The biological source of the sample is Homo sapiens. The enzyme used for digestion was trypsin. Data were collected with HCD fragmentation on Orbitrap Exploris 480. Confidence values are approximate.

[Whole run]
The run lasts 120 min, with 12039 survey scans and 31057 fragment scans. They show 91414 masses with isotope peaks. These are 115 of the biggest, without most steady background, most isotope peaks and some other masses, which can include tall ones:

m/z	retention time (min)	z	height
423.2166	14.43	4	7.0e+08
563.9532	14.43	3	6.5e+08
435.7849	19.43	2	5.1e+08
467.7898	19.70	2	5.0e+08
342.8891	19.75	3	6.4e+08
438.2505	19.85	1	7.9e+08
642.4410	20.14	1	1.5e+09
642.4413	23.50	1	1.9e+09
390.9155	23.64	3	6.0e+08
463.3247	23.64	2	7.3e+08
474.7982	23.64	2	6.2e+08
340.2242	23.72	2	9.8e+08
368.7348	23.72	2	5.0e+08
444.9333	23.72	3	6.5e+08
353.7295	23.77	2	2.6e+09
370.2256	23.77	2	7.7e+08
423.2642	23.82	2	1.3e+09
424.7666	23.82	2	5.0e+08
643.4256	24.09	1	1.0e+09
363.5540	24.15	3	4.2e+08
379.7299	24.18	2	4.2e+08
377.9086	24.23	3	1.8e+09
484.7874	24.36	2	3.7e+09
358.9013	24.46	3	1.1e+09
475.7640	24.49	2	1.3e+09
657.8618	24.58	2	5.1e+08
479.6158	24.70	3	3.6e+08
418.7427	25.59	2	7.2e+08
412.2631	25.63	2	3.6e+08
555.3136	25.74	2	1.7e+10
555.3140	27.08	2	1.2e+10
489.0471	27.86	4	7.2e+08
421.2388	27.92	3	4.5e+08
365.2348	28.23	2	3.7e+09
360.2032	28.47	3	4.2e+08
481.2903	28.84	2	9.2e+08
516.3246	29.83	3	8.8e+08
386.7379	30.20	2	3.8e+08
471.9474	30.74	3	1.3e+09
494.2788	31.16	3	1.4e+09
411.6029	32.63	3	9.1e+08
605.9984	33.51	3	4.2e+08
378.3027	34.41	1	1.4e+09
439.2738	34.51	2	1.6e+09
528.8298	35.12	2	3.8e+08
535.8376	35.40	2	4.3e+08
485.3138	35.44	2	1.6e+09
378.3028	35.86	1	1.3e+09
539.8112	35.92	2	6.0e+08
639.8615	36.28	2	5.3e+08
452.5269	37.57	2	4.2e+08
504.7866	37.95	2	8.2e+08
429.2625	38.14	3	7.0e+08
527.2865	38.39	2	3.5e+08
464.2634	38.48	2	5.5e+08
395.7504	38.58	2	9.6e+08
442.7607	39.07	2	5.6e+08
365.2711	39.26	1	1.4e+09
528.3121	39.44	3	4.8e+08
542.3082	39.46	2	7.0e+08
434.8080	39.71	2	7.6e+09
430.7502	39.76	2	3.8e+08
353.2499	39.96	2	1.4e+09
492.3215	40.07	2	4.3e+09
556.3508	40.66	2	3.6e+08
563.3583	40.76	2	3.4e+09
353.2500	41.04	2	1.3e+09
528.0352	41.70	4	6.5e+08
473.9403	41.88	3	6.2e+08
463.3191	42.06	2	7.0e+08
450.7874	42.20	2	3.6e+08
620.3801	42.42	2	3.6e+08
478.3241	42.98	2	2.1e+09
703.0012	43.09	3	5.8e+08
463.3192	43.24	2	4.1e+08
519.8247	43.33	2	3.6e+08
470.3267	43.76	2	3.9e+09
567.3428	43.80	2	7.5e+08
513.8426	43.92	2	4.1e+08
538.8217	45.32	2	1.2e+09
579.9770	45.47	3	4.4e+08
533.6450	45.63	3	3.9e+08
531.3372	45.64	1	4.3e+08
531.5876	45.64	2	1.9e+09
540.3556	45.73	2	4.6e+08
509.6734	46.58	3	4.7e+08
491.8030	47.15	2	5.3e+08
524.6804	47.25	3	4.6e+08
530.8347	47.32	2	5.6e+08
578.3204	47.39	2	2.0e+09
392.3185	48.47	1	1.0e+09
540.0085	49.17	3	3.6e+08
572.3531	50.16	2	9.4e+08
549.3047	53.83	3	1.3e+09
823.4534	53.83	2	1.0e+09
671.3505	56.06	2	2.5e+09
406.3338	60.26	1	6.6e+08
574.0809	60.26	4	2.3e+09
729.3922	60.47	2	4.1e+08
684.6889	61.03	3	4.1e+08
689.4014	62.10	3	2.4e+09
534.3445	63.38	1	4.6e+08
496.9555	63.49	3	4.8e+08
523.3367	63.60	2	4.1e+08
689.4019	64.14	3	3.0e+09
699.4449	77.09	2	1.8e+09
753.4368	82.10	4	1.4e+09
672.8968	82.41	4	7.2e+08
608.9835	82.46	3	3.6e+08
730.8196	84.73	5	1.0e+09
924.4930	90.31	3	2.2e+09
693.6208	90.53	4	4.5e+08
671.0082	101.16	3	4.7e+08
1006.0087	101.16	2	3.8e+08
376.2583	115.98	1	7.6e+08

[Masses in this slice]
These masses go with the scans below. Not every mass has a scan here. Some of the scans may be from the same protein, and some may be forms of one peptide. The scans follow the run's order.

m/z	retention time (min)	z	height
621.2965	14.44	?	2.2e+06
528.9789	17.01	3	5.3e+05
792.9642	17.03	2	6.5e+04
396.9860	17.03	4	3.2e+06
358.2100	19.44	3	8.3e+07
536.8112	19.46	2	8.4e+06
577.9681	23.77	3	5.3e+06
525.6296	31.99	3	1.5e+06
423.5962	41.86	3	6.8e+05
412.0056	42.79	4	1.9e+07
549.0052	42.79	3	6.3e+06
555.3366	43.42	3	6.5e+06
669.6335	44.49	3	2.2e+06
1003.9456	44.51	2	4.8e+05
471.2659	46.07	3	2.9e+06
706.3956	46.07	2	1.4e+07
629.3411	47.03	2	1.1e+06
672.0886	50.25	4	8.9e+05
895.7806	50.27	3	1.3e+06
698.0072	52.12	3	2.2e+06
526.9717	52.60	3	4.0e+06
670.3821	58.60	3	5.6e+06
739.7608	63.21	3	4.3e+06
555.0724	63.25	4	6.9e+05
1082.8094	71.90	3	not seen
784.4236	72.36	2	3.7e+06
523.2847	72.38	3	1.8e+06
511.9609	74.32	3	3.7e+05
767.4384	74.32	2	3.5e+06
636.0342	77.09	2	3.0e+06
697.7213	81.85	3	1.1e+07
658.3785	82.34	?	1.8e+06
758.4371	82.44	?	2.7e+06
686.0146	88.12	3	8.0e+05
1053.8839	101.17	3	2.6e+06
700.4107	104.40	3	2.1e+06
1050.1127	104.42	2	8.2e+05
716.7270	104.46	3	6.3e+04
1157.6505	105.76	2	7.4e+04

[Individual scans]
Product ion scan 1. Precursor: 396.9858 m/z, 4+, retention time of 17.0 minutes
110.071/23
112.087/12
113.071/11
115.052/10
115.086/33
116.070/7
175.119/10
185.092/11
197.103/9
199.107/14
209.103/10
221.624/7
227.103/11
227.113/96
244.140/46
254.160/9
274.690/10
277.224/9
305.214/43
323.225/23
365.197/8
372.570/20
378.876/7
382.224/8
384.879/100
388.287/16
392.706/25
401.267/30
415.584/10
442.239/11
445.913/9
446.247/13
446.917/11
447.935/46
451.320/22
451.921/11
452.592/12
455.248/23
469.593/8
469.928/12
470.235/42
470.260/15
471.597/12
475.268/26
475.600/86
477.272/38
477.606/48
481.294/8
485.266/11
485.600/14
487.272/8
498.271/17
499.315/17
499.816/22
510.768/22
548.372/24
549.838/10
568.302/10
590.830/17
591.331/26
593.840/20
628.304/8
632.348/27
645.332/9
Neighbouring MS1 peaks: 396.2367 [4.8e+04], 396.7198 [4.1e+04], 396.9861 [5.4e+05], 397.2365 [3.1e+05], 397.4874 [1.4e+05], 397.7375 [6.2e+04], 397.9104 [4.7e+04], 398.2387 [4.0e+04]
Annotation:
m/z 112.087: imm. R-NH3
m/z 227.113: b2-NH3
m/z 244.140: b2
m/z 274.690: y2++
m/z 305.214: whole tag
m/z 372.570: y7+++
m/z 378.876: b10+++
m/z 392.706: b7++
m/z 401.267: y4++
m/z 415.584: y8+++
m/z 442.239: a4
m/z 447.935: y9+++
m/z 451.320: y1
m/z 470.235: b4
m/z 499.315: y6-NH3++
m/z 510.768: b9-NH3++
m/z 548.372: y2
m/z 549.838: y7-NH3++
m/z 628.304: b6
Shortlist:
  SRPETGRPRPK[+304.2071] (0.99)
Source protein: Small ribosomal subunit protein eS10 (RPS10, P46783) (or a close relative)

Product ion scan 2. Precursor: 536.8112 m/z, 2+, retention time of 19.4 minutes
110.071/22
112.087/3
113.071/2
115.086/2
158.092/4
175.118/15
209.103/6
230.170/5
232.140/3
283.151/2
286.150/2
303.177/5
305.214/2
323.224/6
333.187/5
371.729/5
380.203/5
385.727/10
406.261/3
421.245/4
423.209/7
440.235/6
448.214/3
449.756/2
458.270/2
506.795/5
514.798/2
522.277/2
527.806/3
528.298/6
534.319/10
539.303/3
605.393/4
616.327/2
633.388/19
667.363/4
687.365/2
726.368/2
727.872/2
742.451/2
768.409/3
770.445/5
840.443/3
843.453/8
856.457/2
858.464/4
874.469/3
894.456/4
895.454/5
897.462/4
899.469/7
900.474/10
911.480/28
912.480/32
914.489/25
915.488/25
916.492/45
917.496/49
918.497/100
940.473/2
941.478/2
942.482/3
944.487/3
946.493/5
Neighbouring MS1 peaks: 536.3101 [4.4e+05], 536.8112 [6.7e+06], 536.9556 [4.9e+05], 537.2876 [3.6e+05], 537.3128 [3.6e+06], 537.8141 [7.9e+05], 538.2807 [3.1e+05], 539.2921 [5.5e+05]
Annotation:
m/z 110.071: imm. H
m/z 112.087: imm. R-NH3
m/z 158.092: y1-NH3
m/z 175.118: y1
m/z 232.140: y2
m/z 286.150: y3-NH3
m/z 303.177: y3
m/z 305.214: whole tag
m/z 385.727: b4++
m/z 406.261: b1
m/z 421.245: b5++
m/z 423.209: y4-NH3
m/z 440.235: y4
m/z 449.756: b6++
m/z 522.277: y5-NH3
m/z 527.806: p-H2O++
m/z 528.298: p-NH3++
m/z 534.319: b2
m/z 539.303: y5
m/z 605.393: a3
m/z 633.388: b3
m/z 667.363: y6
m/z 742.451: a4
m/z 770.445: b4
Shortlist:
  [+304.2071]-TQVHAGR (0.99)
Source protein: Basement membrane-specific heparan sulfate proteoglycan core protein (HSPG2, P98160)

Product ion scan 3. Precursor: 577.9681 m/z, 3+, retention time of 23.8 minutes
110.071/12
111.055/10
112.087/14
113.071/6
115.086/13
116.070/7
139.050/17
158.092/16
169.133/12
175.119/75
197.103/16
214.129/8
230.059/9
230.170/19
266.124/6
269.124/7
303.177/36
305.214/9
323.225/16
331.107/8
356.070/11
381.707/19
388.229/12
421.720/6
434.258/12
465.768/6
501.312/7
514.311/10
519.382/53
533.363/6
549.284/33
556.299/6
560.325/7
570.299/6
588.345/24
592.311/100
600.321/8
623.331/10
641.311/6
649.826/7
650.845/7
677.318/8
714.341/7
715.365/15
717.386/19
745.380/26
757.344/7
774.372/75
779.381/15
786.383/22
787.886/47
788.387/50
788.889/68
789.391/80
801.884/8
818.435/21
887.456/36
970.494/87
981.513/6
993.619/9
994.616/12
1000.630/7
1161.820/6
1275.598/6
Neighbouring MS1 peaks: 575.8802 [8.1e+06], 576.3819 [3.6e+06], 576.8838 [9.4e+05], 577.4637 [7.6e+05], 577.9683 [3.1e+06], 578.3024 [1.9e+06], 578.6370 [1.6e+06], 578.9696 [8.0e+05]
Annotation:
m/z 112.087: imm. R-NH3
m/z 158.092: y1-NH3
m/z 175.119: y1
m/z 214.129: internal GR
m/z 303.177: y2
m/z 305.214: whole tag
m/z 381.707: b4++
m/z 421.720: b5-NH3++
m/z 434.258: b1
m/z 549.284: b2
m/z 592.311: y11++
m/z 600.321: b9++
m/z 641.311: y12-NH3++
m/z 649.826: y12++
m/z 650.845: b10++
m/z 677.318: y6
m/z 715.365: b11++
m/z 745.380: b4-NH3
m/z 757.344: y7-NH3
m/z 774.372: y7
m/z 970.494: y9
Shortlist:
  [+304.2071]-EDGRPVPSGTQ[+0.9840]QR (0.98)
Source protein: Basement membrane-specific heparan sulfate proteoglycan core protein (HSPG2, P98160)

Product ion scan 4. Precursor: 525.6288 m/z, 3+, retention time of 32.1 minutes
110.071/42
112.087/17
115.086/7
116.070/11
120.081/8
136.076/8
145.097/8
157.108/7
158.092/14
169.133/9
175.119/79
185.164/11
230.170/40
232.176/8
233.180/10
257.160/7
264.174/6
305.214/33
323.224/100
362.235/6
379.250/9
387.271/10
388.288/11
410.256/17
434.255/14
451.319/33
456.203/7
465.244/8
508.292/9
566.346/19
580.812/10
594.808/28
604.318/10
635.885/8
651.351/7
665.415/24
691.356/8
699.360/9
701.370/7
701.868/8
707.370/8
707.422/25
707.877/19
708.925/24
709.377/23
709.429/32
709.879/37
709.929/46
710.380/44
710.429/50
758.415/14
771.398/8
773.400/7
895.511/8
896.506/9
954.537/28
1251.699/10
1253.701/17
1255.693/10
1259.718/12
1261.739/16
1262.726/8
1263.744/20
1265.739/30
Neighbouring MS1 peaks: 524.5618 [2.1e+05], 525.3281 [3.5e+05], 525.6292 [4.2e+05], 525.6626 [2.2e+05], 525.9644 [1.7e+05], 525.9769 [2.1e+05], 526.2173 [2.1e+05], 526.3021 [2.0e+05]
Annotation:
m/z 112.087: imm. R-NH3
m/z 157.108: y1-H2O
m/z 158.092: y1-NH3
m/z 175.119: y1
m/z 257.160: y2-NH3
m/z 305.214: whole tag
m/z 387.271: y3
m/z 465.244: b1
m/z 594.808: b7++
m/z 604.318: b2-NH3
m/z 651.351: b8++
m/z 701.370: b3-NH3
m/z 758.415: y6
m/z 954.537: y8
Shortlist:
  [+304.2071]-C[+57.0215]RPVNQEIVR (0.99)
Source protein: Basement membrane-specific heparan sulfate proteoglycan core protein (HSPG2, P98160)

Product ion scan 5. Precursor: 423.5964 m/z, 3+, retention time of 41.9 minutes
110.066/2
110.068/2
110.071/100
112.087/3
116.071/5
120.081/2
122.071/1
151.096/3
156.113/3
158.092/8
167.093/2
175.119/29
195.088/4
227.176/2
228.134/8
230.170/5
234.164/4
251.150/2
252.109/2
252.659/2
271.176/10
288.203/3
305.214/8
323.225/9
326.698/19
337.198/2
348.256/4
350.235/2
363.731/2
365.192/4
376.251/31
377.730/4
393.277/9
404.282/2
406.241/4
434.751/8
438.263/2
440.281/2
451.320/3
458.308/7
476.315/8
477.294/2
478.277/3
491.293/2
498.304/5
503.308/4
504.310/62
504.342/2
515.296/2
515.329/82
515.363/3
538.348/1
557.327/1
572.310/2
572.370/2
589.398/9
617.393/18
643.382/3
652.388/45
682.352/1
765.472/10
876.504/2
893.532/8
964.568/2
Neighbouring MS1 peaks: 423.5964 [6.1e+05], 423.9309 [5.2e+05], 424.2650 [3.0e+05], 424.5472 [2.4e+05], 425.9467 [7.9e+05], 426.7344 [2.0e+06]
Annotation:
m/z 110.071: imm. H
m/z 112.087: imm. R-NH3
m/z 158.092: y1-NH3
m/z 167.093: internal HG-CO
m/z 175.119: y1
m/z 195.088: internal HG
m/z 227.176: internal IL
m/z 228.134: internal GGI
m/z 251.150: internal IH
m/z 252.109: internal HGG
m/z 271.176: y2-NH3
m/z 288.203: y2
m/z 305.214: whole tag
m/z 326.698: y6++
m/z 348.256: a1
m/z 365.192: internal IHGG
m/z 376.251: b1
m/z 377.730: b4++
m/z 406.241: b5++
m/z 434.751: b6++
m/z 458.308: y4
m/z 476.315: a2
m/z 491.293: b7++
m/z 498.304: y5-NH3
m/z 504.310: b2
m/z 515.329: y5
m/z 589.398: a3
m/z 617.393: b3
m/z 652.388: y6
m/z 765.472: y7
m/z 876.504: y8-NH3
m/z 893.532: y8
Shortlist:
  [+304.2071]-AQIHGGILR (0.99)
Source protein: Basement membrane-specific heparan sulfate proteoglycan core protein (HSPG2, P98160)

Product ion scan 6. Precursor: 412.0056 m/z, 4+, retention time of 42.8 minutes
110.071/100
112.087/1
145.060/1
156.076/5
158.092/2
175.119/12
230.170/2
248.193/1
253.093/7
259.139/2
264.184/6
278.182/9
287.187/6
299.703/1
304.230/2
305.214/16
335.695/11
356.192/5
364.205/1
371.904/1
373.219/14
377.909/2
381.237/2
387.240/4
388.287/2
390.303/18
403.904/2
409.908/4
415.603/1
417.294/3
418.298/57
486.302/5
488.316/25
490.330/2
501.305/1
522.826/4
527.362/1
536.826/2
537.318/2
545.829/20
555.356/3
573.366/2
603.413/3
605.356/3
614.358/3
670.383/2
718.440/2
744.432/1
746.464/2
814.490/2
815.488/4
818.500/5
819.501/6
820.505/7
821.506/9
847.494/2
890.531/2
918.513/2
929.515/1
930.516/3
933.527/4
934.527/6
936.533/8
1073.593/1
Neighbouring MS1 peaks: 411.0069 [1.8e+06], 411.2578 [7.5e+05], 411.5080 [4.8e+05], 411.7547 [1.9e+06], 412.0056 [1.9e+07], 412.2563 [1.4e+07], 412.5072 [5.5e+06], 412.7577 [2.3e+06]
Annotation:
m/z 110.071: imm. H
m/z 112.087: imm. R-NH3
m/z 158.092: y1-NH3
m/z 175.119: y1
m/z 253.093: internal HN[+0.9840]
m/z 259.139: y2-NH3
m/z 278.182: b2++
m/z 305.214: whole tag
m/z 335.695: b3++
m/z 356.192: y3-NH3
m/z 364.205: b4++
m/z 373.219: y3
m/z 387.240: b5+++
m/z 390.303: a1
m/z 409.908: y8+++
m/z 418.298: b1
m/z 486.302: y4
m/z 488.316: y6++
m/z 490.330: internal GK[+304.2071]
m/z 527.362: a2
m/z 536.826: y7-H2O++
m/z 537.318: y7-NH3++
m/z 545.829: y7++
m/z 555.356: b2
m/z 603.413: internal GK[+304.2071]L
m/z 605.356: y8-H2O++
m/z 614.358: y8++
m/z 670.383: b3
m/z 718.440: internal N[+0.9840]GK[+304.2071]L
Shortlist:
  [+304.2071]-LHN[+0.9840]GK[+304.2071]LPTR (0.99)
Source protein: Basement membrane-specific heparan sulfate proteoglycan core protein (HSPG2, P98160)

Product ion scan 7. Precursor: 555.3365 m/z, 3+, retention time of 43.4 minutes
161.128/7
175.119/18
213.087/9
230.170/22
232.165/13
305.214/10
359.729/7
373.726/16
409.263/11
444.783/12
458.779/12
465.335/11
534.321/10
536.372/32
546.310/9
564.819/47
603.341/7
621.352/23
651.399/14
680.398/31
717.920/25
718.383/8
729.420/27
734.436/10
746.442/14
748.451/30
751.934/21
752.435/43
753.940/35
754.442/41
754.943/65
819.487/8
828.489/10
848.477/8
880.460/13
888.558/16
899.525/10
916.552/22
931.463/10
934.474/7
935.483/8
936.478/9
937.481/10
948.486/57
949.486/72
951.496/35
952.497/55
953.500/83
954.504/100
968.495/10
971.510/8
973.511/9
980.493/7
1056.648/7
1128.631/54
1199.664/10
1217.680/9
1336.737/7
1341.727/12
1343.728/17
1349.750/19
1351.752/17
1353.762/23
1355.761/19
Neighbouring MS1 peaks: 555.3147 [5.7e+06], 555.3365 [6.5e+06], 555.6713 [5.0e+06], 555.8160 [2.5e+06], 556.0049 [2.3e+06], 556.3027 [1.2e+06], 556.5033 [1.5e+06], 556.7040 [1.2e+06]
Annotation: none
Shortlist: no reliable match

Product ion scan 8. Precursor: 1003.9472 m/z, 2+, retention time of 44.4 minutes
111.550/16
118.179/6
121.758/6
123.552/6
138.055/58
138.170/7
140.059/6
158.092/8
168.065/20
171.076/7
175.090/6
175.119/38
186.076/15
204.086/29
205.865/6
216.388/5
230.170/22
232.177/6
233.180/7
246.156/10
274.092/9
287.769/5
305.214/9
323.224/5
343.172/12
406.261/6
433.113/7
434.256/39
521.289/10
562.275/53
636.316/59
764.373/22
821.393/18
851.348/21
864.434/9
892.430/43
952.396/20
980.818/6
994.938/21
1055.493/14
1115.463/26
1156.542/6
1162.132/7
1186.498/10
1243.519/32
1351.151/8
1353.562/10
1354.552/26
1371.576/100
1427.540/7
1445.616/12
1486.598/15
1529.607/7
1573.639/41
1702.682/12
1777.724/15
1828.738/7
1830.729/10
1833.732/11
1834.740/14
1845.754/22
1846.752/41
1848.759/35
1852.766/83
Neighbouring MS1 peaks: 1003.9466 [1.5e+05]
Annotation:
m/z 158.092: y1-NH3
m/z 175.119: y1
m/z 246.156: y2
m/z 305.214: whole tag
m/z 343.172: y3-NH3
m/z 406.261: a1
m/z 434.256: b1
m/z 521.289: b2
m/z 562.275: y5
m/z 636.316: b3
m/z 764.373: b4
m/z 821.393: b5
m/z 851.348: y7
m/z 864.434: a6
m/z 892.430: b6
m/z 952.396: y8
m/z 994.938: p-H2O++
m/z 1055.493: b7
m/z 1115.463: y9
m/z 1156.542: b8
m/z 1186.498: y10
m/z 1243.519: y11
m/z 1353.562: y12-H2O
m/z 1354.552: y12-NH3
m/z 1371.576: y12
m/z 1445.616: b10
m/z 1486.598: y13
m/z 1573.639: y14
Shortlist:
  [+304.2071]-ESDQGAYTC[+57.0215]EAMNAR (0.99)
Source protein: Basement membrane-specific heparan sulfate proteoglycan core protein (HSPG2, P98160)

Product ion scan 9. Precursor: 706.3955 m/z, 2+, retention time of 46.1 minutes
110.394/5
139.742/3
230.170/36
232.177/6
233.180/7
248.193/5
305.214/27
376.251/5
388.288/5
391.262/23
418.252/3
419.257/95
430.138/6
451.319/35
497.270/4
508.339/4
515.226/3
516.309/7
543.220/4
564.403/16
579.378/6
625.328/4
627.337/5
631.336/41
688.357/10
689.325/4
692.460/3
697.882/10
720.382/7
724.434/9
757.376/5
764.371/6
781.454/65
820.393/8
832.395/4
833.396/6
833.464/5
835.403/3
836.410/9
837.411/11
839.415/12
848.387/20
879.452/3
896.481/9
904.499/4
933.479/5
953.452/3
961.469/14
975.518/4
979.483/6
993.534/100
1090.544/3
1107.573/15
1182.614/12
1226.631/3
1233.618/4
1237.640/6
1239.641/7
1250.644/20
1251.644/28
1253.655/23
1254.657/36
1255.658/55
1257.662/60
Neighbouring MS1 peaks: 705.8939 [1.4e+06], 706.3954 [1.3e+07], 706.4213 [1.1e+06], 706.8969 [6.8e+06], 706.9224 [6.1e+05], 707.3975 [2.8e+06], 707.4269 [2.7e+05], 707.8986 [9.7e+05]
Annotation:
m/z 305.214: whole tag
m/z 391.262: a1
m/z 419.257: b1
m/z 430.138: internal PDGC[+57.0215]
m/z 451.319: y1
m/z 497.270: y6++
m/z 516.309: b2
m/z 543.220: internal PDGC[+57.0215]L
m/z 564.403: y2
m/z 631.336: b3
m/z 688.357: b4
m/z 697.882: p-NH3++
m/z 724.434: y3
m/z 781.454: y4
m/z 820.393: a5
m/z 848.387: b5
m/z 879.452: y5-NH3
m/z 896.481: y5
m/z 933.479: a6
m/z 961.469: b6
m/z 975.518: y6-H2O
m/z 993.534: y6
Shortlist:
  [+304.2071]-NPDGC[+57.0215]LK[+304.2071] (0.99)
Source protein: Basement membrane-specific heparan sulfate proteoglycan core protein (HSPG2, P98160)

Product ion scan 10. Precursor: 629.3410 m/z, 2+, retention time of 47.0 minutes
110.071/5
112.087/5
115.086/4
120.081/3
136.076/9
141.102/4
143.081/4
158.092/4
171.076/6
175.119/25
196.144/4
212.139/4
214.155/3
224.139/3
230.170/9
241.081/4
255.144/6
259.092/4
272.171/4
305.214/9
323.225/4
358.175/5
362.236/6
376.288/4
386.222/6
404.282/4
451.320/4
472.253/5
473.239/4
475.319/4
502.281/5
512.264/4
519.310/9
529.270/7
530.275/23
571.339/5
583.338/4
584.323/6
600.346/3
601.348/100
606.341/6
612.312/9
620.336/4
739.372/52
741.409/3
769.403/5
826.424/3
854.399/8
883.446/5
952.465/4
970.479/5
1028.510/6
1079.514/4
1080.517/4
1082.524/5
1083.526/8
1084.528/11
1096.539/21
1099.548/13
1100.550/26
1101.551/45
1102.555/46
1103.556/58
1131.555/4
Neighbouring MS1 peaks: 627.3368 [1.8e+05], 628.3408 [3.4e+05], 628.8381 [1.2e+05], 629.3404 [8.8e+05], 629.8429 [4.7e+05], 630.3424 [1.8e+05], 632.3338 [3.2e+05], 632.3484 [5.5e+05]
Annotation:
m/z 112.087: imm. R-NH3
m/z 136.076: imm. Y
m/z 158.092: y1-NH3
m/z 175.119: y1
m/z 305.214: whole tag
m/z 376.288: a1
m/z 404.282: b1
m/z 472.253: y5-NH3
m/z 519.310: b2
m/z 606.341: b3
m/z 620.336: p-H2O++
m/z 739.372: y7
m/z 741.409: a4
m/z 769.403: b4
m/z 826.424: b5
m/z 854.399: y8
m/z 883.446: b6
m/z 952.465: b7-H2O
m/z 970.479: b7
Shortlist:
  [+304.2071]-VDSYGGSLR (0.99)
Source protein: Basement membrane-specific heparan sulfate proteoglycan core protein (HSPG2, P98160)

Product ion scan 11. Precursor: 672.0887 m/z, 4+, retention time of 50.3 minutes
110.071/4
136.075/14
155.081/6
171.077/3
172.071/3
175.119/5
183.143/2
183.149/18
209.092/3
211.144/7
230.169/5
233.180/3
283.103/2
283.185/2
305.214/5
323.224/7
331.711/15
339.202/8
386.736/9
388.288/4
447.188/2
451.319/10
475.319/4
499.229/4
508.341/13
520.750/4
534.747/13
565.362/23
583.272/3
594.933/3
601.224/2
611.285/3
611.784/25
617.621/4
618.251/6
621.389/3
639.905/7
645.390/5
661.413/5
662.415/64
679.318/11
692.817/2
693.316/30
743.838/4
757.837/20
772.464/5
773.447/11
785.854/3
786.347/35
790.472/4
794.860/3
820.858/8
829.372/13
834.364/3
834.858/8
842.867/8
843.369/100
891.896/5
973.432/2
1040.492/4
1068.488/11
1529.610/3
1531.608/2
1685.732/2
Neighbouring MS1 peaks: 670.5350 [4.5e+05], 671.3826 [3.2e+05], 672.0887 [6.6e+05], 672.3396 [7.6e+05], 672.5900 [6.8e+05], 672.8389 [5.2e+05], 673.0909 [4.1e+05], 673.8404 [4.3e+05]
Annotation:
m/z 136.075: imm. Y
m/z 155.081: internal PG
m/z 172.071: internal GN
m/z 183.149: internal PI-CO
m/z 211.144: internal PI
m/z 283.185: y3++
m/z 305.214: whole tag
m/z 331.711: y4++
m/z 339.202: internal PIQ
m/z 447.188: internal PGYE
m/z 451.319: y1
m/z 499.229: b5++
m/z 508.341: y2
m/z 534.747: b6++
m/z 565.362: y3
m/z 583.272: b7++
m/z 611.784: b8++
m/z 618.251: internal PGYEGN
m/z 645.390: y4-NH3
m/z 662.415: y4
m/z 693.316: b9++
m/z 757.837: b10++
m/z 773.447: y5-NH3
m/z 786.347: b11++
m/z 790.472: y5
m/z 834.364: b12-H2O++
m/z 834.858: b12-NH3++
m/z 843.369: b12++
m/z 891.896: b13++
m/z 1040.492: a6
m/z 1068.488: b6
m/z 1685.732: b12
Shortlist:
  [+304.2071]-RC[+57.0215]ESC[+57.0215]APGYEGNPIQPGGK[+304.2071] (0.99)
Source protein: Basement membrane-specific heparan sulfate proteoglycan core protein (HSPG2, P98160)

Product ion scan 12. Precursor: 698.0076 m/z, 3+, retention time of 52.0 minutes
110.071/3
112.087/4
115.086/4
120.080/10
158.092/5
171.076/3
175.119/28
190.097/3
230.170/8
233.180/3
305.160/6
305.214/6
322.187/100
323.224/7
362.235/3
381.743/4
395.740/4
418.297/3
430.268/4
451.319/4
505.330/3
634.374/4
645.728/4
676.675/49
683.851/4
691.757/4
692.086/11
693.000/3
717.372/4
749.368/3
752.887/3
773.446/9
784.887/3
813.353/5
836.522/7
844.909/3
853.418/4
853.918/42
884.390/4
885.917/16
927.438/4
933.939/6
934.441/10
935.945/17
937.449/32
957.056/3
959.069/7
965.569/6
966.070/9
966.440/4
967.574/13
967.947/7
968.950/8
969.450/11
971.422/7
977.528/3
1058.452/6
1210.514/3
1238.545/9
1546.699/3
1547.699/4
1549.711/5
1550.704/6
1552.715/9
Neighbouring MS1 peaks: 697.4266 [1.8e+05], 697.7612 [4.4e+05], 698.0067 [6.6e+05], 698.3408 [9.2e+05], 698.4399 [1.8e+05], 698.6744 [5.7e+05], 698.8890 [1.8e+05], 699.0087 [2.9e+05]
Annotation:
m/z 112.087: imm. R-NH3
m/z 120.080: imm. F
m/z 158.092: y1-NH3
m/z 175.119: y1
m/z 305.160: y2-NH3
m/z 305.214: whole tag
m/z 322.187: y2
m/z 395.740: b4++
m/z 505.330: b2
m/z 634.374: b3
m/z 676.675: p-CH4SO+++
m/z 683.851: b10++
m/z 749.368: b11++
m/z 773.446: b4-NH3
m/z 784.887: b12++
m/z 813.353: y7
m/z 884.390: y8
m/z 885.917: b14++
m/z 971.422: y9
m/z 1058.452: y10
m/z 1238.545: y12-CH4SO
Shortlist:
  [+304.2071]-SLERPM[+15.9949]SSASMASDFR (0.99)
Source protein: Sorbin and SH3 domain-containing protein 2 (SORBS2, O94875)

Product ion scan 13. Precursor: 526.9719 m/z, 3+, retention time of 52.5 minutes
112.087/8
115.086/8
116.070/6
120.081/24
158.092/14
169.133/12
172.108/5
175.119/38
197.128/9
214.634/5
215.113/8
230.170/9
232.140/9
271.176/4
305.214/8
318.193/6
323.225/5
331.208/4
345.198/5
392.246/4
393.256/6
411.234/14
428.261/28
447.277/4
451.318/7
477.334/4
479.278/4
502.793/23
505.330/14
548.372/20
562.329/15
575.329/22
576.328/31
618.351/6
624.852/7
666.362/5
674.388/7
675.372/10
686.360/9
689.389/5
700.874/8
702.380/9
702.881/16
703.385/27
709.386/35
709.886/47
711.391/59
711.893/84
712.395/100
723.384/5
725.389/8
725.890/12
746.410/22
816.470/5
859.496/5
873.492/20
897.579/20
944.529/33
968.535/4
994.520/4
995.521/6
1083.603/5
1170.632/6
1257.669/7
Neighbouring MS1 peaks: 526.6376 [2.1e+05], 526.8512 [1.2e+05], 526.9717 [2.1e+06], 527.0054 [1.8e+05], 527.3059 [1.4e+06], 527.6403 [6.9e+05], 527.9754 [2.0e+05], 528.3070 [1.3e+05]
Annotation:
m/z 112.087: imm. R-NH3
m/z 120.081: imm. F
m/z 158.092: y1-NH3
m/z 169.133: internal PV-CO
m/z 175.119: y1
m/z 197.128: internal PV
m/z 214.634: y4++
m/z 215.113: y2-NH3
m/z 232.140: y2
m/z 305.214: whole tag
m/z 318.193: b3++
m/z 331.208: y3
m/z 345.198: b4-NH3++
m/z 392.246: b1
m/z 411.234: y4-NH3
m/z 428.261: y4
m/z 479.278: b2
m/z 502.793: b7++
m/z 575.329: y5
m/z 576.328: b8++
m/z 618.351: b3-NH3
m/z 624.852: b9++
m/z 674.388: b10++
m/z 686.360: y6-NH3
m/z 689.389: b4-NH3
m/z 703.385: y6
m/z 746.410: b5-NH3
m/z 816.470: y7
m/z 859.496: b6-NH3
m/z 873.492: y8
m/z 944.529: y9
m/z 1083.603: y10-NH3
m/z 1170.632: y11-NH3
Shortlist:
  [+304.2071]-SSRAGLQFPVGR (0.99)
Source protein: Histone H2A type 1-C (H2AC6, Q93077) (or a close relative)

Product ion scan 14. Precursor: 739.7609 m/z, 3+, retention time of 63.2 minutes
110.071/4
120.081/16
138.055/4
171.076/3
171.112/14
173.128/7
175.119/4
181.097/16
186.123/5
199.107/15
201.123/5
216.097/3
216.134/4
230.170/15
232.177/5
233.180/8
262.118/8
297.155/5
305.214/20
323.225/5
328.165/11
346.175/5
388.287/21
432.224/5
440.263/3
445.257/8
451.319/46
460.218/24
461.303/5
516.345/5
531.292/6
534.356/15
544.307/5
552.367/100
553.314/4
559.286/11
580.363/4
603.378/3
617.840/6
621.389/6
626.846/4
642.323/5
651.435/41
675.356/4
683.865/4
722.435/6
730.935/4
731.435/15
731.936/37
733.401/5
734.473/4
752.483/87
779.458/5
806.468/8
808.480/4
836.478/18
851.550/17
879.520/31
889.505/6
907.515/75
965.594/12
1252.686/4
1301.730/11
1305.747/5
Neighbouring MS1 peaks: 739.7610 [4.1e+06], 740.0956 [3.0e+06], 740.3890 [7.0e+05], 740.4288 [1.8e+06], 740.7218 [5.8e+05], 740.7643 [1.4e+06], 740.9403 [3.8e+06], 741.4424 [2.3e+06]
Annotation:
m/z 120.081: imm. F
m/z 171.112: internal PT-CO
m/z 173.128: internal VT-CO
m/z 181.097: internal PT-H2O
m/z 199.107: internal PT
m/z 201.123: internal VT
m/z 216.097: internal TGG
m/z 262.118: internal FN
m/z 305.214: whole tag
m/z 328.165: internal PTF-H2O
m/z 346.175: internal PTF
m/z 445.257: b7-H2O++
m/z 451.319: y1
m/z 460.218: internal PTFN
m/z 516.345: b2-H2O
m/z 534.356: b2
m/z 544.307: b9-H2O++
m/z 552.367: y2
m/z 553.314: b9++
m/z 559.286: internal PTFNV
m/z 603.378: b3-H2O
m/z 617.840: b10-H2O++
m/z 621.389: b3
m/z 626.846: b10++
m/z 651.435: y3
m/z 675.356: b11-NH3++
m/z 683.865: b11++
m/z 722.435: b4
m/z 733.401: b12++
m/z 734.473: y4-H2O
m/z 752.483: y4
m/z 779.458: b5
m/z 808.480: a6
m/z 836.478: b6
m/z 851.550: y5
m/z 879.520: a7
m/z 889.505: b7-H2O
m/z 907.515: b7
m/z 965.594: y6
m/z 1252.686: b10
Shortlist:
  TK[+304.2071]STGGAPTFNVTVTK[+304.2071] (0.99)
Source protein: Profilin-1 (PFN1, P07737)

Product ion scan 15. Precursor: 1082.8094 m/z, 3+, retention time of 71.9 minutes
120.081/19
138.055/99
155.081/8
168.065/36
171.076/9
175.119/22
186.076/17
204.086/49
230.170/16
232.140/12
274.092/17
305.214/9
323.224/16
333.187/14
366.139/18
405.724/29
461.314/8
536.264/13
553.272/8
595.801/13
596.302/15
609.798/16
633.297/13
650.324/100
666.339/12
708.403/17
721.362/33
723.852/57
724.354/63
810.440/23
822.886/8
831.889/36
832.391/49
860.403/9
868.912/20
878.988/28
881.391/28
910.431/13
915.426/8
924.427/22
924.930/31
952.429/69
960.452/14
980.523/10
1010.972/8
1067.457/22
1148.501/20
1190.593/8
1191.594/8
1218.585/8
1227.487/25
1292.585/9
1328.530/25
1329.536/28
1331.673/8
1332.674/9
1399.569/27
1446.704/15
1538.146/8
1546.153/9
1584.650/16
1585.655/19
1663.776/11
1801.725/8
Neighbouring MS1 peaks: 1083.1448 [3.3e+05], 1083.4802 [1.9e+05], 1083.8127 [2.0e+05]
Annotation:
m/z 120.081: imm. F
m/z 155.081: internal PG
m/z 175.119: y1
m/z 232.140: y2
m/z 305.214: whole tag
m/z 333.187: y3
m/z 405.724: b4++
m/z 461.314: b1
m/z 536.264: b6++
m/z 553.272: y5
m/z 609.798: b7++
m/z 633.297: y6-NH3
m/z 650.324: y6
m/z 666.339: b8++
m/z 721.362: y7
m/z 723.852: b9++
m/z 724.354: b9++ isotope
m/z 810.440: b4
m/z 822.886: b11-H2O++
m/z 831.889: b11++
m/z 832.391: b11++ isotope
m/z 860.403: b12++
m/z 881.391: y8
m/z 915.426: b13-H2O++
m/z 924.427: b13++
m/z 924.930: b13++ isotope
m/z 952.429: y9
m/z 1067.457: y10
m/z 1190.593: a7
m/z 1191.594: a7 isotope
m/z 1218.585: b7
m/z 1227.487: y11
m/z 1328.530: y12
m/z 1329.536: y12 isotope
m/z 1331.673: b8
m/z 1332.674: b8 isotope
m/z 1399.569: y13
m/z 1446.704: b9
m/z 1584.650: y15
m/z 1585.655: y15 isotope
Shortlist:
  [+304.2071]-RFSDTC[+57.0215]FLDTDGQATC[+57.0215]DAC[+57.0215]APGYTGR (0.99)
Source protein: Basement membrane-specific heparan sulfate proteoglycan core protein (HSPG2, P98160)

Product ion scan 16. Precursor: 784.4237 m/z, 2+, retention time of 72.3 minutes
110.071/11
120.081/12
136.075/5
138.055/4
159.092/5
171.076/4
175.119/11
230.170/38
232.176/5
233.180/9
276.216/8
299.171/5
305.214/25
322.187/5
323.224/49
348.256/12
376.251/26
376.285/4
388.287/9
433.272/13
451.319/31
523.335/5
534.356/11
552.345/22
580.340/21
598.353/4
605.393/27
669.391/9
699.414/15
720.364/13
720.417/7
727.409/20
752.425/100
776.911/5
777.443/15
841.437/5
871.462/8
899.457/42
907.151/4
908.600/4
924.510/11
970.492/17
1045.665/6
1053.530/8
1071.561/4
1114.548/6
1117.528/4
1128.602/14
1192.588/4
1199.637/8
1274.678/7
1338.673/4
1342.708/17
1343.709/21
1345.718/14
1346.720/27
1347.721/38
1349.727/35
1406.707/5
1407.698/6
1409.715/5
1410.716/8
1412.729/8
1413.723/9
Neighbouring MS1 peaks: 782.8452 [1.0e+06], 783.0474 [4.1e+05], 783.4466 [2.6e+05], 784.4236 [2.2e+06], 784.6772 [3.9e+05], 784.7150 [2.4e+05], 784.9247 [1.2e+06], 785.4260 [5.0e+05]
Annotation:
m/z 120.081: imm. F
m/z 305.214: whole tag
m/z 348.256: a1
m/z 376.251: b1
m/z 433.272: b2
m/z 451.319: y1
m/z 534.356: y2-CH4SO
m/z 552.345: a3
m/z 580.340: b3
m/z 598.353: y2
m/z 605.393: y3-CH4SO
m/z 669.391: y3
m/z 699.414: a4
m/z 720.417: y4-CH4SO
m/z 727.409: b4
m/z 752.425: p-CH4SO++
m/z 777.443: y5-CH4SO
m/z 841.437: y5
m/z 871.462: a6
m/z 899.457: b6
m/z 924.510: y6-CH4SO
m/z 970.492: b7
m/z 1053.530: b8-CH4SO
m/z 1117.528: b8
m/z 1128.602: y8-CH4SO
m/z 1192.588: y8
Shortlist:
  [+304.2071]-AGFFGDAM[+15.9949]K[+304.2071] (0.99)
Source protein: Basement membrane-specific heparan sulfate proteoglycan core protein (HSPG2, P98160)

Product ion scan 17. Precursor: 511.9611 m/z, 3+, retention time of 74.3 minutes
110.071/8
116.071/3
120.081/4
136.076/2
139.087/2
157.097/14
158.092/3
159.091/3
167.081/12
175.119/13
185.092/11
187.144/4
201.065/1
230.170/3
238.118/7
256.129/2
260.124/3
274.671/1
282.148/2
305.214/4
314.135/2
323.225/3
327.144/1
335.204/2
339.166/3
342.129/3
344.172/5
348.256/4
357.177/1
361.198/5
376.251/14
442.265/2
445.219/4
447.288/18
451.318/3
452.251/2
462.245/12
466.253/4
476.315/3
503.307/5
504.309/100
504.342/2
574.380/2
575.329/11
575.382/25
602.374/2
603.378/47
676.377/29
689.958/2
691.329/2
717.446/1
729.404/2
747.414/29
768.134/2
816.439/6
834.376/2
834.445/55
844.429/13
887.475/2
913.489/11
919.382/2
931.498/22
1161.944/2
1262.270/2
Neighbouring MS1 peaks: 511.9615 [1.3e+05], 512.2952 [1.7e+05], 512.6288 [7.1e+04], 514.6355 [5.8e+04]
Annotation:
m/z 157.097: internal GV
m/z 158.092: y1-NH3
m/z 159.091: imm. W
m/z 167.081: internal PS-H2O
m/z 175.119: y1
m/z 185.092: internal PS
m/z 238.118: internal PSA-H2O
m/z 256.129: internal PSA
m/z 260.124: internal SAT
m/z 305.214: whole tag
m/z 344.172: y2-NH3
m/z 348.256: a1
m/z 357.177: internal PSAT
m/z 361.198: y2
m/z 376.251: b1
m/z 445.219: y3-NH3
m/z 447.288: b2
m/z 462.245: y3
m/z 466.253: y8++
m/z 476.315: a3
m/z 504.309: b3
m/z 575.329: y4
m/z 575.382: a4
m/z 603.378: b4
m/z 676.377: y5
m/z 729.404: y6-H2O
m/z 747.414: y6
m/z 816.439: y7-H2O
m/z 834.445: y7
m/z 913.489: y8-H2O
m/z 931.498: y8
Shortlist:
  [+304.2071]-AAGVPSATITWR (0.99)
Source protein: Basement membrane-specific heparan sulfate proteoglycan core protein (HSPG2, P98160)

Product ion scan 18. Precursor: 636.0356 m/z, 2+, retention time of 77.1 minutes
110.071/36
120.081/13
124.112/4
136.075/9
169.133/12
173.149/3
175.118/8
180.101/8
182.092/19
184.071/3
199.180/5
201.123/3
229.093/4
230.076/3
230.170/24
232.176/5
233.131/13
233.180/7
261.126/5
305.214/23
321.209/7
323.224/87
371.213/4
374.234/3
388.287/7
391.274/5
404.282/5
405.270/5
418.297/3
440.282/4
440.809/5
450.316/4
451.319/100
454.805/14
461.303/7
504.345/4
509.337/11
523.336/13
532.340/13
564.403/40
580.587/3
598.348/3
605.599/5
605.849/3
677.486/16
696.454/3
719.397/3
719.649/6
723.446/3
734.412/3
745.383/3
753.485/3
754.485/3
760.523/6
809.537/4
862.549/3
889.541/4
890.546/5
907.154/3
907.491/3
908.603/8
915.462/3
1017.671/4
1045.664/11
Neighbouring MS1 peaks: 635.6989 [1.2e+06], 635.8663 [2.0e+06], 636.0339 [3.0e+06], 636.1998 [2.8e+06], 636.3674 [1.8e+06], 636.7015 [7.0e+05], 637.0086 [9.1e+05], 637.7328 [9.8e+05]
Annotation: none
Shortlist: unidentified

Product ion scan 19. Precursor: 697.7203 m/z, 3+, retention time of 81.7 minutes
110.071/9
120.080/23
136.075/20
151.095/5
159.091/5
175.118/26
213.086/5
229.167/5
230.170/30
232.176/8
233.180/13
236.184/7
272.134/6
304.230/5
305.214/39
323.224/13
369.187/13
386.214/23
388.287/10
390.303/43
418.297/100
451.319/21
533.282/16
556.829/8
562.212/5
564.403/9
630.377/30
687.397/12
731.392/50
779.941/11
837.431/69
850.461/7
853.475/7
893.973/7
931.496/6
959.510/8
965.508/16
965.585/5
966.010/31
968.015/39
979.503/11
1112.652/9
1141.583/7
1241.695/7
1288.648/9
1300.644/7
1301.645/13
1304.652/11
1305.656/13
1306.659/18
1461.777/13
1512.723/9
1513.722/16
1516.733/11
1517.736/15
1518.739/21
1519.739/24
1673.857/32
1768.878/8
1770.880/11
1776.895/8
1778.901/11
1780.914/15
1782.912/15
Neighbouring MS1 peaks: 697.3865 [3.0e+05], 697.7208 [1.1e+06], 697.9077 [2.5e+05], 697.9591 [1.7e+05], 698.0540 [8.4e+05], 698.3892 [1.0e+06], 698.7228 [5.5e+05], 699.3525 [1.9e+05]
Annotation:
m/z 120.080: imm. F
m/z 136.075: imm. Y
m/z 175.118: y1
m/z 213.086: internal PD
m/z 272.134: y2-NH3
m/z 305.214: whole tag
m/z 369.187: y3-NH3
m/z 386.214: y3
m/z 390.303: a1
m/z 418.297: b1
m/z 533.282: y4
m/z 556.829: y6++
m/z 562.212: internal PDGYE
m/z 630.377: b3
m/z 687.397: b4
m/z 731.392: y9++
m/z 779.941: b8++
m/z 837.431: y11++
m/z 850.461: b5
m/z 853.475: b9++
m/z 965.585: y5
m/z 979.503: b6
m/z 1112.652: y6
m/z 1241.695: y7
m/z 1461.777: y9
m/z 1673.857: y11
Shortlist:
  [+304.2071]-LPDGYEFK[+304.2071]FPNR (0.99)
Source protein: Galectin-1 (LGALS1, P09382)

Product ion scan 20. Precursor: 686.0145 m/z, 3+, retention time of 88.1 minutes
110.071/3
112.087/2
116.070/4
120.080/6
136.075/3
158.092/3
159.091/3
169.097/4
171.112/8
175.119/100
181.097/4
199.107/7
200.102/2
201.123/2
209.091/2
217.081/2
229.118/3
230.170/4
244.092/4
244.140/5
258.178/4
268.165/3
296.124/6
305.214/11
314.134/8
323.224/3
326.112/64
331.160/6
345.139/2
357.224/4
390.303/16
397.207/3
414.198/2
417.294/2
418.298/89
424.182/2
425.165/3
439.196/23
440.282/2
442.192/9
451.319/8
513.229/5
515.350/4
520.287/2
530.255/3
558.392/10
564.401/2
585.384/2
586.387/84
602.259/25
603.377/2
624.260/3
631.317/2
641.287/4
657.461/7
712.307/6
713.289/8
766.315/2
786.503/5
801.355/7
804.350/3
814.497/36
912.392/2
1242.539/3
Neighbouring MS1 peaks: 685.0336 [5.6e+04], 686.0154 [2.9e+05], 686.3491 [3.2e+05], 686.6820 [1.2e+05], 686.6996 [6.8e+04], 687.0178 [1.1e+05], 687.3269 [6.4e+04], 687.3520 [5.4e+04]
Annotation:
m/z 112.087: imm. R-NH3
m/z 136.075: imm. Y
m/z 158.092: y1-NH3
m/z 169.097: internal PA
m/z 171.112: internal AV
m/z 175.119: y1
m/z 181.097: internal PT-H2O
m/z 199.107: internal PT
m/z 200.102: internal QA
m/z 201.123: internal VE-CO
m/z 217.081: internal TD
m/z 229.118: internal VE
m/z 244.092: internal DQ
m/z 268.165: internal PAV
m/z 296.124: internal PTD-H2O
m/z 305.214: whole tag
m/z 314.134: internal PTD
m/z 326.112: y2
m/z 345.139: internal TDQ
m/z 390.303: a1
m/z 397.207: internal PAVE
m/z 418.298: b1
m/z 439.196: y3
m/z 442.192: internal PTDQ
m/z 513.229: internal PTDQA
m/z 515.350: b2
m/z 558.392: a3
m/z 586.387: b3
m/z 602.259: y4
m/z 641.287: internal PTDQAQ
m/z 713.289: y5-NH3
m/z 786.503: a5
m/z 801.355: y6
m/z 814.497: b5
m/z 912.392: y7-NH3
m/z 1242.539: y10
Shortlist:
  [+304.2071]-LPAVEPTDQAQYLC[+47.9847]R (0.90)
Source protein: Basement membrane-specific heparan sulfate proteoglycan core protein (HSPG2, P98160)

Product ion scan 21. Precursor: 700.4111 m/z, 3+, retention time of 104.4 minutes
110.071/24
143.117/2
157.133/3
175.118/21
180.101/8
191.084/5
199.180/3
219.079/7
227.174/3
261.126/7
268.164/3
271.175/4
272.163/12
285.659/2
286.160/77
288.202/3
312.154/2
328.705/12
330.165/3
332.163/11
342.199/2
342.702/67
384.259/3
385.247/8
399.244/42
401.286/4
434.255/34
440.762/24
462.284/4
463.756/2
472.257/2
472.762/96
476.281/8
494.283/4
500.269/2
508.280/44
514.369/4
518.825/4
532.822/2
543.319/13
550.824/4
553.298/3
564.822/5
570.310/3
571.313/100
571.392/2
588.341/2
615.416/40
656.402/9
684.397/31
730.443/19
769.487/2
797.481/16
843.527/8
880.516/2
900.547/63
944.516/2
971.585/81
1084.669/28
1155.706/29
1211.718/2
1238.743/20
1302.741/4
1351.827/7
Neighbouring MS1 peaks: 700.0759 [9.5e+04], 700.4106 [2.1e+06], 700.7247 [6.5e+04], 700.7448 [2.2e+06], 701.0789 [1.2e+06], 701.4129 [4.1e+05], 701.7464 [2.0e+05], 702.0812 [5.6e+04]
Annotation:
m/z 110.071: imm. H
m/z 175.118: y1
m/z 191.084: internal M[+15.9949]A-CO
m/z 199.180: internal LL-CO
m/z 219.079: internal M[+15.9949]A
m/z 227.174: internal LL
m/z 261.126: internal LM[+15.9949]
m/z 271.175: y2-NH3
m/z 286.160: b2++
m/z 288.202: y2
m/z 312.154: internal IDT-H2O
m/z 330.165: internal IDT
m/z 332.163: internal LM[+15.9949]A
m/z 342.702: b3++
m/z 384.259: y3-NH3
m/z 399.244: b4++
m/z 401.286: y3
m/z 434.255: b1
m/z 463.756: b5-H2O++
m/z 472.762: b5++
m/z 508.280: b6++
m/z 514.369: y4
m/z 543.319: a2
m/z 553.298: b2-H2O
m/z 564.822: b7++
m/z 571.313: b2
m/z 615.416: y5
m/z 656.402: a3
m/z 684.397: b3
m/z 730.443: y6
m/z 769.487: a4
m/z 797.481: b4
m/z 843.527: y7
m/z 880.516: b5-CH4SO
m/z 900.547: y8
m/z 944.516: b5
m/z 971.585: y9
m/z 1084.669: y10
m/z 1155.706: y11
m/z 1238.743: y12-CH4SO
m/z 1302.741: y12
m/z 1351.827: y13-CH4SO
Shortlist:
  [+304.2071]-EHLLM[+15.9949]ALAGIDTLLIR (0.99)
Source protein: Basement membrane-specific heparan sulfate proteoglycan core protein (HSPG2, P98160)

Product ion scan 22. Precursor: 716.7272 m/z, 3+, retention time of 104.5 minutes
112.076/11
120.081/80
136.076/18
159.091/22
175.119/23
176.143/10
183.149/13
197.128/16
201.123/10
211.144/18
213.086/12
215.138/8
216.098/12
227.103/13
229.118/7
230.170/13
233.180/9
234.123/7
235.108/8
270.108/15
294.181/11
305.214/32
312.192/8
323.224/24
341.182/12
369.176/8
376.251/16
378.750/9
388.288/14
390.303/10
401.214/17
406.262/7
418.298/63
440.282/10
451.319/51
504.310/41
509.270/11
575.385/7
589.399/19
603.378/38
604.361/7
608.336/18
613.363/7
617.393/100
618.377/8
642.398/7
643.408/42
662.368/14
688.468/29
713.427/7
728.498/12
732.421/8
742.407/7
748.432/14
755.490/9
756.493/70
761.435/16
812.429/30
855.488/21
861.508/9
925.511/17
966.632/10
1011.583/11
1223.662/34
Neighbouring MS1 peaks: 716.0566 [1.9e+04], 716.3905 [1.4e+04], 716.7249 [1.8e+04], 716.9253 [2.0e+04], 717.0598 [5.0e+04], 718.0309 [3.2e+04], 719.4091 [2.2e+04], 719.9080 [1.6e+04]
Annotation:
m/z 120.081: imm. F
m/z 175.119: y1
m/z 270.108: internal PDG
m/z 305.214: whole tag
m/z 369.176: internal PDGV
m/z 401.214: y3
m/z 509.270: b2
m/z 608.336: b3
m/z 613.363: y5
m/z 742.407: y6
m/z 748.432: b5-CH4SO
m/z 812.429: b5
m/z 855.488: y7
m/z 861.508: b6-CH4SO
m/z 925.511: b6
m/z 1011.583: y9
m/z 1223.662: y11
Shortlist:
  [+304.2071]-GM[+15.9949]VFGIPDGVLELVPQ[+0.9840]R (0.98)
Source protein: Basement membrane-specific heparan sulfate proteoglycan core protein (HSPG2, P98160)

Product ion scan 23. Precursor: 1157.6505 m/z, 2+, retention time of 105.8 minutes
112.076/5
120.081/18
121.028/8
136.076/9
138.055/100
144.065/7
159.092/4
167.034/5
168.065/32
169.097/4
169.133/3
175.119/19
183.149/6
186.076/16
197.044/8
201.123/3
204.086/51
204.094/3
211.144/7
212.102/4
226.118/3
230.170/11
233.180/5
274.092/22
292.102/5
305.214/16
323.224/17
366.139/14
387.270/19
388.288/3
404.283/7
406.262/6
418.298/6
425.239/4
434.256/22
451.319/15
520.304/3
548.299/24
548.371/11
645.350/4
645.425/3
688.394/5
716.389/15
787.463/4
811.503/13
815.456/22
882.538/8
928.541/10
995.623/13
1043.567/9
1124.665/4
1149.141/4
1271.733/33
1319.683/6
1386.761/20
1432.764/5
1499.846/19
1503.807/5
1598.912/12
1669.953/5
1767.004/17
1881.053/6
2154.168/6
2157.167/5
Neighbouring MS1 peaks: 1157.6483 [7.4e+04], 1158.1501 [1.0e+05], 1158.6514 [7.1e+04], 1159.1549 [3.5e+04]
Annotation:
m/z 120.081: imm. F
m/z 169.097: internal PA
m/z 175.119: y1
m/z 183.149: internal PI-CO
m/z 211.144: internal PI
m/z 212.102: internal NP
m/z 305.214: whole tag
m/z 387.270: y3
m/z 406.262: a1
m/z 425.239: internal PIVD
m/z 434.256: b1
m/z 520.304: a2
m/z 548.299: b2
m/z 645.350: b3
m/z 688.394: a4
m/z 716.389: b4
m/z 787.463: a5
m/z 811.503: y7
m/z 815.456: b5
m/z 882.538: y8
m/z 928.541: b6
m/z 995.623: y9
m/z 1043.567: b7
m/z 1124.665: y10
m/z 1149.141: p-NH3++
m/z 1271.733: y11
m/z 1319.683: b9
m/z 1386.761: y12
m/z 1432.764: b10
m/z 1499.846: y13
m/z 1503.807: b11
m/z 1598.912: y14
m/z 1669.953: y15
m/z 1767.004: y16
m/z 1881.053: y17
Shortlist:
  [+304.2071]-ENPAVIDFELAPIVDLVR (0.99)
Source protein: Complement component C6 (C6, P13671)

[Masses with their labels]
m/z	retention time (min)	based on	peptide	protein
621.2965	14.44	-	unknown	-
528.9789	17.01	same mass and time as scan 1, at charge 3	SRPETGRPRPK[+304.2071]	RPS10 (or a close relative)
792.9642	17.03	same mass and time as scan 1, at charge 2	SRPETGRPRPK[+304.2071]	RPS10 (or a close relative)
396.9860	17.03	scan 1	SRPETGRPRPK[+304.2071]	RPS10 (or a close relative)
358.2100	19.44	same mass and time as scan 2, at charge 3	[+304.2071]-TQVHAGR	HSPG2
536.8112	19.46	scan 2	[+304.2071]-TQVHAGR	HSPG2
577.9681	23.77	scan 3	[+304.2071]-EDGRPVPSGTQ[+0.9840]QR	HSPG2
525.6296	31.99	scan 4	[+304.2071]-C[+57.0215]RPVNQEIVR	HSPG2
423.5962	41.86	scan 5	[+304.2071]-AQIHGGILR	HSPG2
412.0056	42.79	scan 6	[+304.2071]-LHN[+0.9840]GK[+304.2071]LPTR	HSPG2
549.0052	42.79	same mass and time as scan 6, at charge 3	[+304.2071]-LHN[+0.9840]GK[+304.2071]LPTR	HSPG2
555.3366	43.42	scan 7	unknown	-
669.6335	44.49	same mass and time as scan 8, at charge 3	[+304.2071]-ESDQGAYTC[+57.0215]EAMNAR	HSPG2
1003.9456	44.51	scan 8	[+304.2071]-ESDQGAYTC[+57.0215]EAMNAR	HSPG2
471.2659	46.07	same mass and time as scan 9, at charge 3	[+304.2071]-NPDGC[+57.0215]LK[+304.2071]	HSPG2
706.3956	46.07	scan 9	[+304.2071]-NPDGC[+57.0215]LK[+304.2071]	HSPG2
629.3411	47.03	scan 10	[+304.2071]-VDSYGGSLR	HSPG2
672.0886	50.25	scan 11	[+304.2071]-RC[+57.0215]ESC[+57.0215]APGYEGNPIQPGGK[+304.2071]	HSPG2
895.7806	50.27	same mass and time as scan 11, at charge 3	[+304.2071]-RC[+57.0215]ESC[+57.0215]APGYEGNPIQPGGK[+304.2071]	HSPG2
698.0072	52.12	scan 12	[+304.2071]-SLERPM[+15.9949]SSASMASDFR	SORBS2
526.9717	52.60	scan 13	[+304.2071]-SSRAGLQFPVGR	H2AC6 (or a close relative)
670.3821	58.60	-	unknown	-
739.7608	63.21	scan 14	TK[+304.2071]STGGAPTFNVTVTK[+304.2071]	PFN1
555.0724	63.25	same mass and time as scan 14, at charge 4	TK[+304.2071]STGGAPTFNVTVTK[+304.2071]	PFN1
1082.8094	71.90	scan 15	[+304.2071]-RFSDTC[+57.0215]FLDTDGQATC[+57.0215]DAC[+57.0215]APGYTGR	HSPG2
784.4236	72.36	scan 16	[+304.2071]-AGFFGDAM[+15.9949]K[+304.2071]	HSPG2
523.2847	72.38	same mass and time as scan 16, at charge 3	[+304.2071]-AGFFGDAM[+15.9949]K[+304.2071]	HSPG2
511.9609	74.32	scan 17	[+304.2071]-AAGVPSATITWR	HSPG2
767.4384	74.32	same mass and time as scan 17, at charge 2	[+304.2071]-AAGVPSATITWR	HSPG2
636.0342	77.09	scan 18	unknown	-
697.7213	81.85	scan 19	[+304.2071]-LPDGYEFK[+304.2071]FPNR	LGALS1
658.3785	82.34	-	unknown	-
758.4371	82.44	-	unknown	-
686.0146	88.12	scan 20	[+304.2071]-LPAVEPTDQAQYLC[+47.9847]R	HSPG2
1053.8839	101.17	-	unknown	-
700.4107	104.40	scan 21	[+304.2071]-EHLLM[+15.9949]ALAGIDTLLIR	HSPG2
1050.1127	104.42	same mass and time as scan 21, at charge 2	[+304.2071]-EHLLM[+15.9949]ALAGIDTLLIR	HSPG2
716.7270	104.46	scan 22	[+304.2071]-GM[+15.9949]VFGIPDGVLELVPQ[+0.9840]R	HSPG2
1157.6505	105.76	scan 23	[+304.2071]-ENPAVIDFELAPIVDLVR	C6

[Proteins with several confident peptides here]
- Scans 2, 3, 4, 5, 6, 8, 9, 10, 11, 15, 16, 17, 20, 21 and 22: 15 peptides of Basement membrane-specific heparan sulfate proteoglycan core protein (HSPG2, P98160). These scans cover residues 471-502, 607-615, 797-805, 824-878, 917-923, 1075-1090, 1713-1725, 1809-1817, 1911-1934, 1965-1971 and 1979-1990 of its 4391 residues.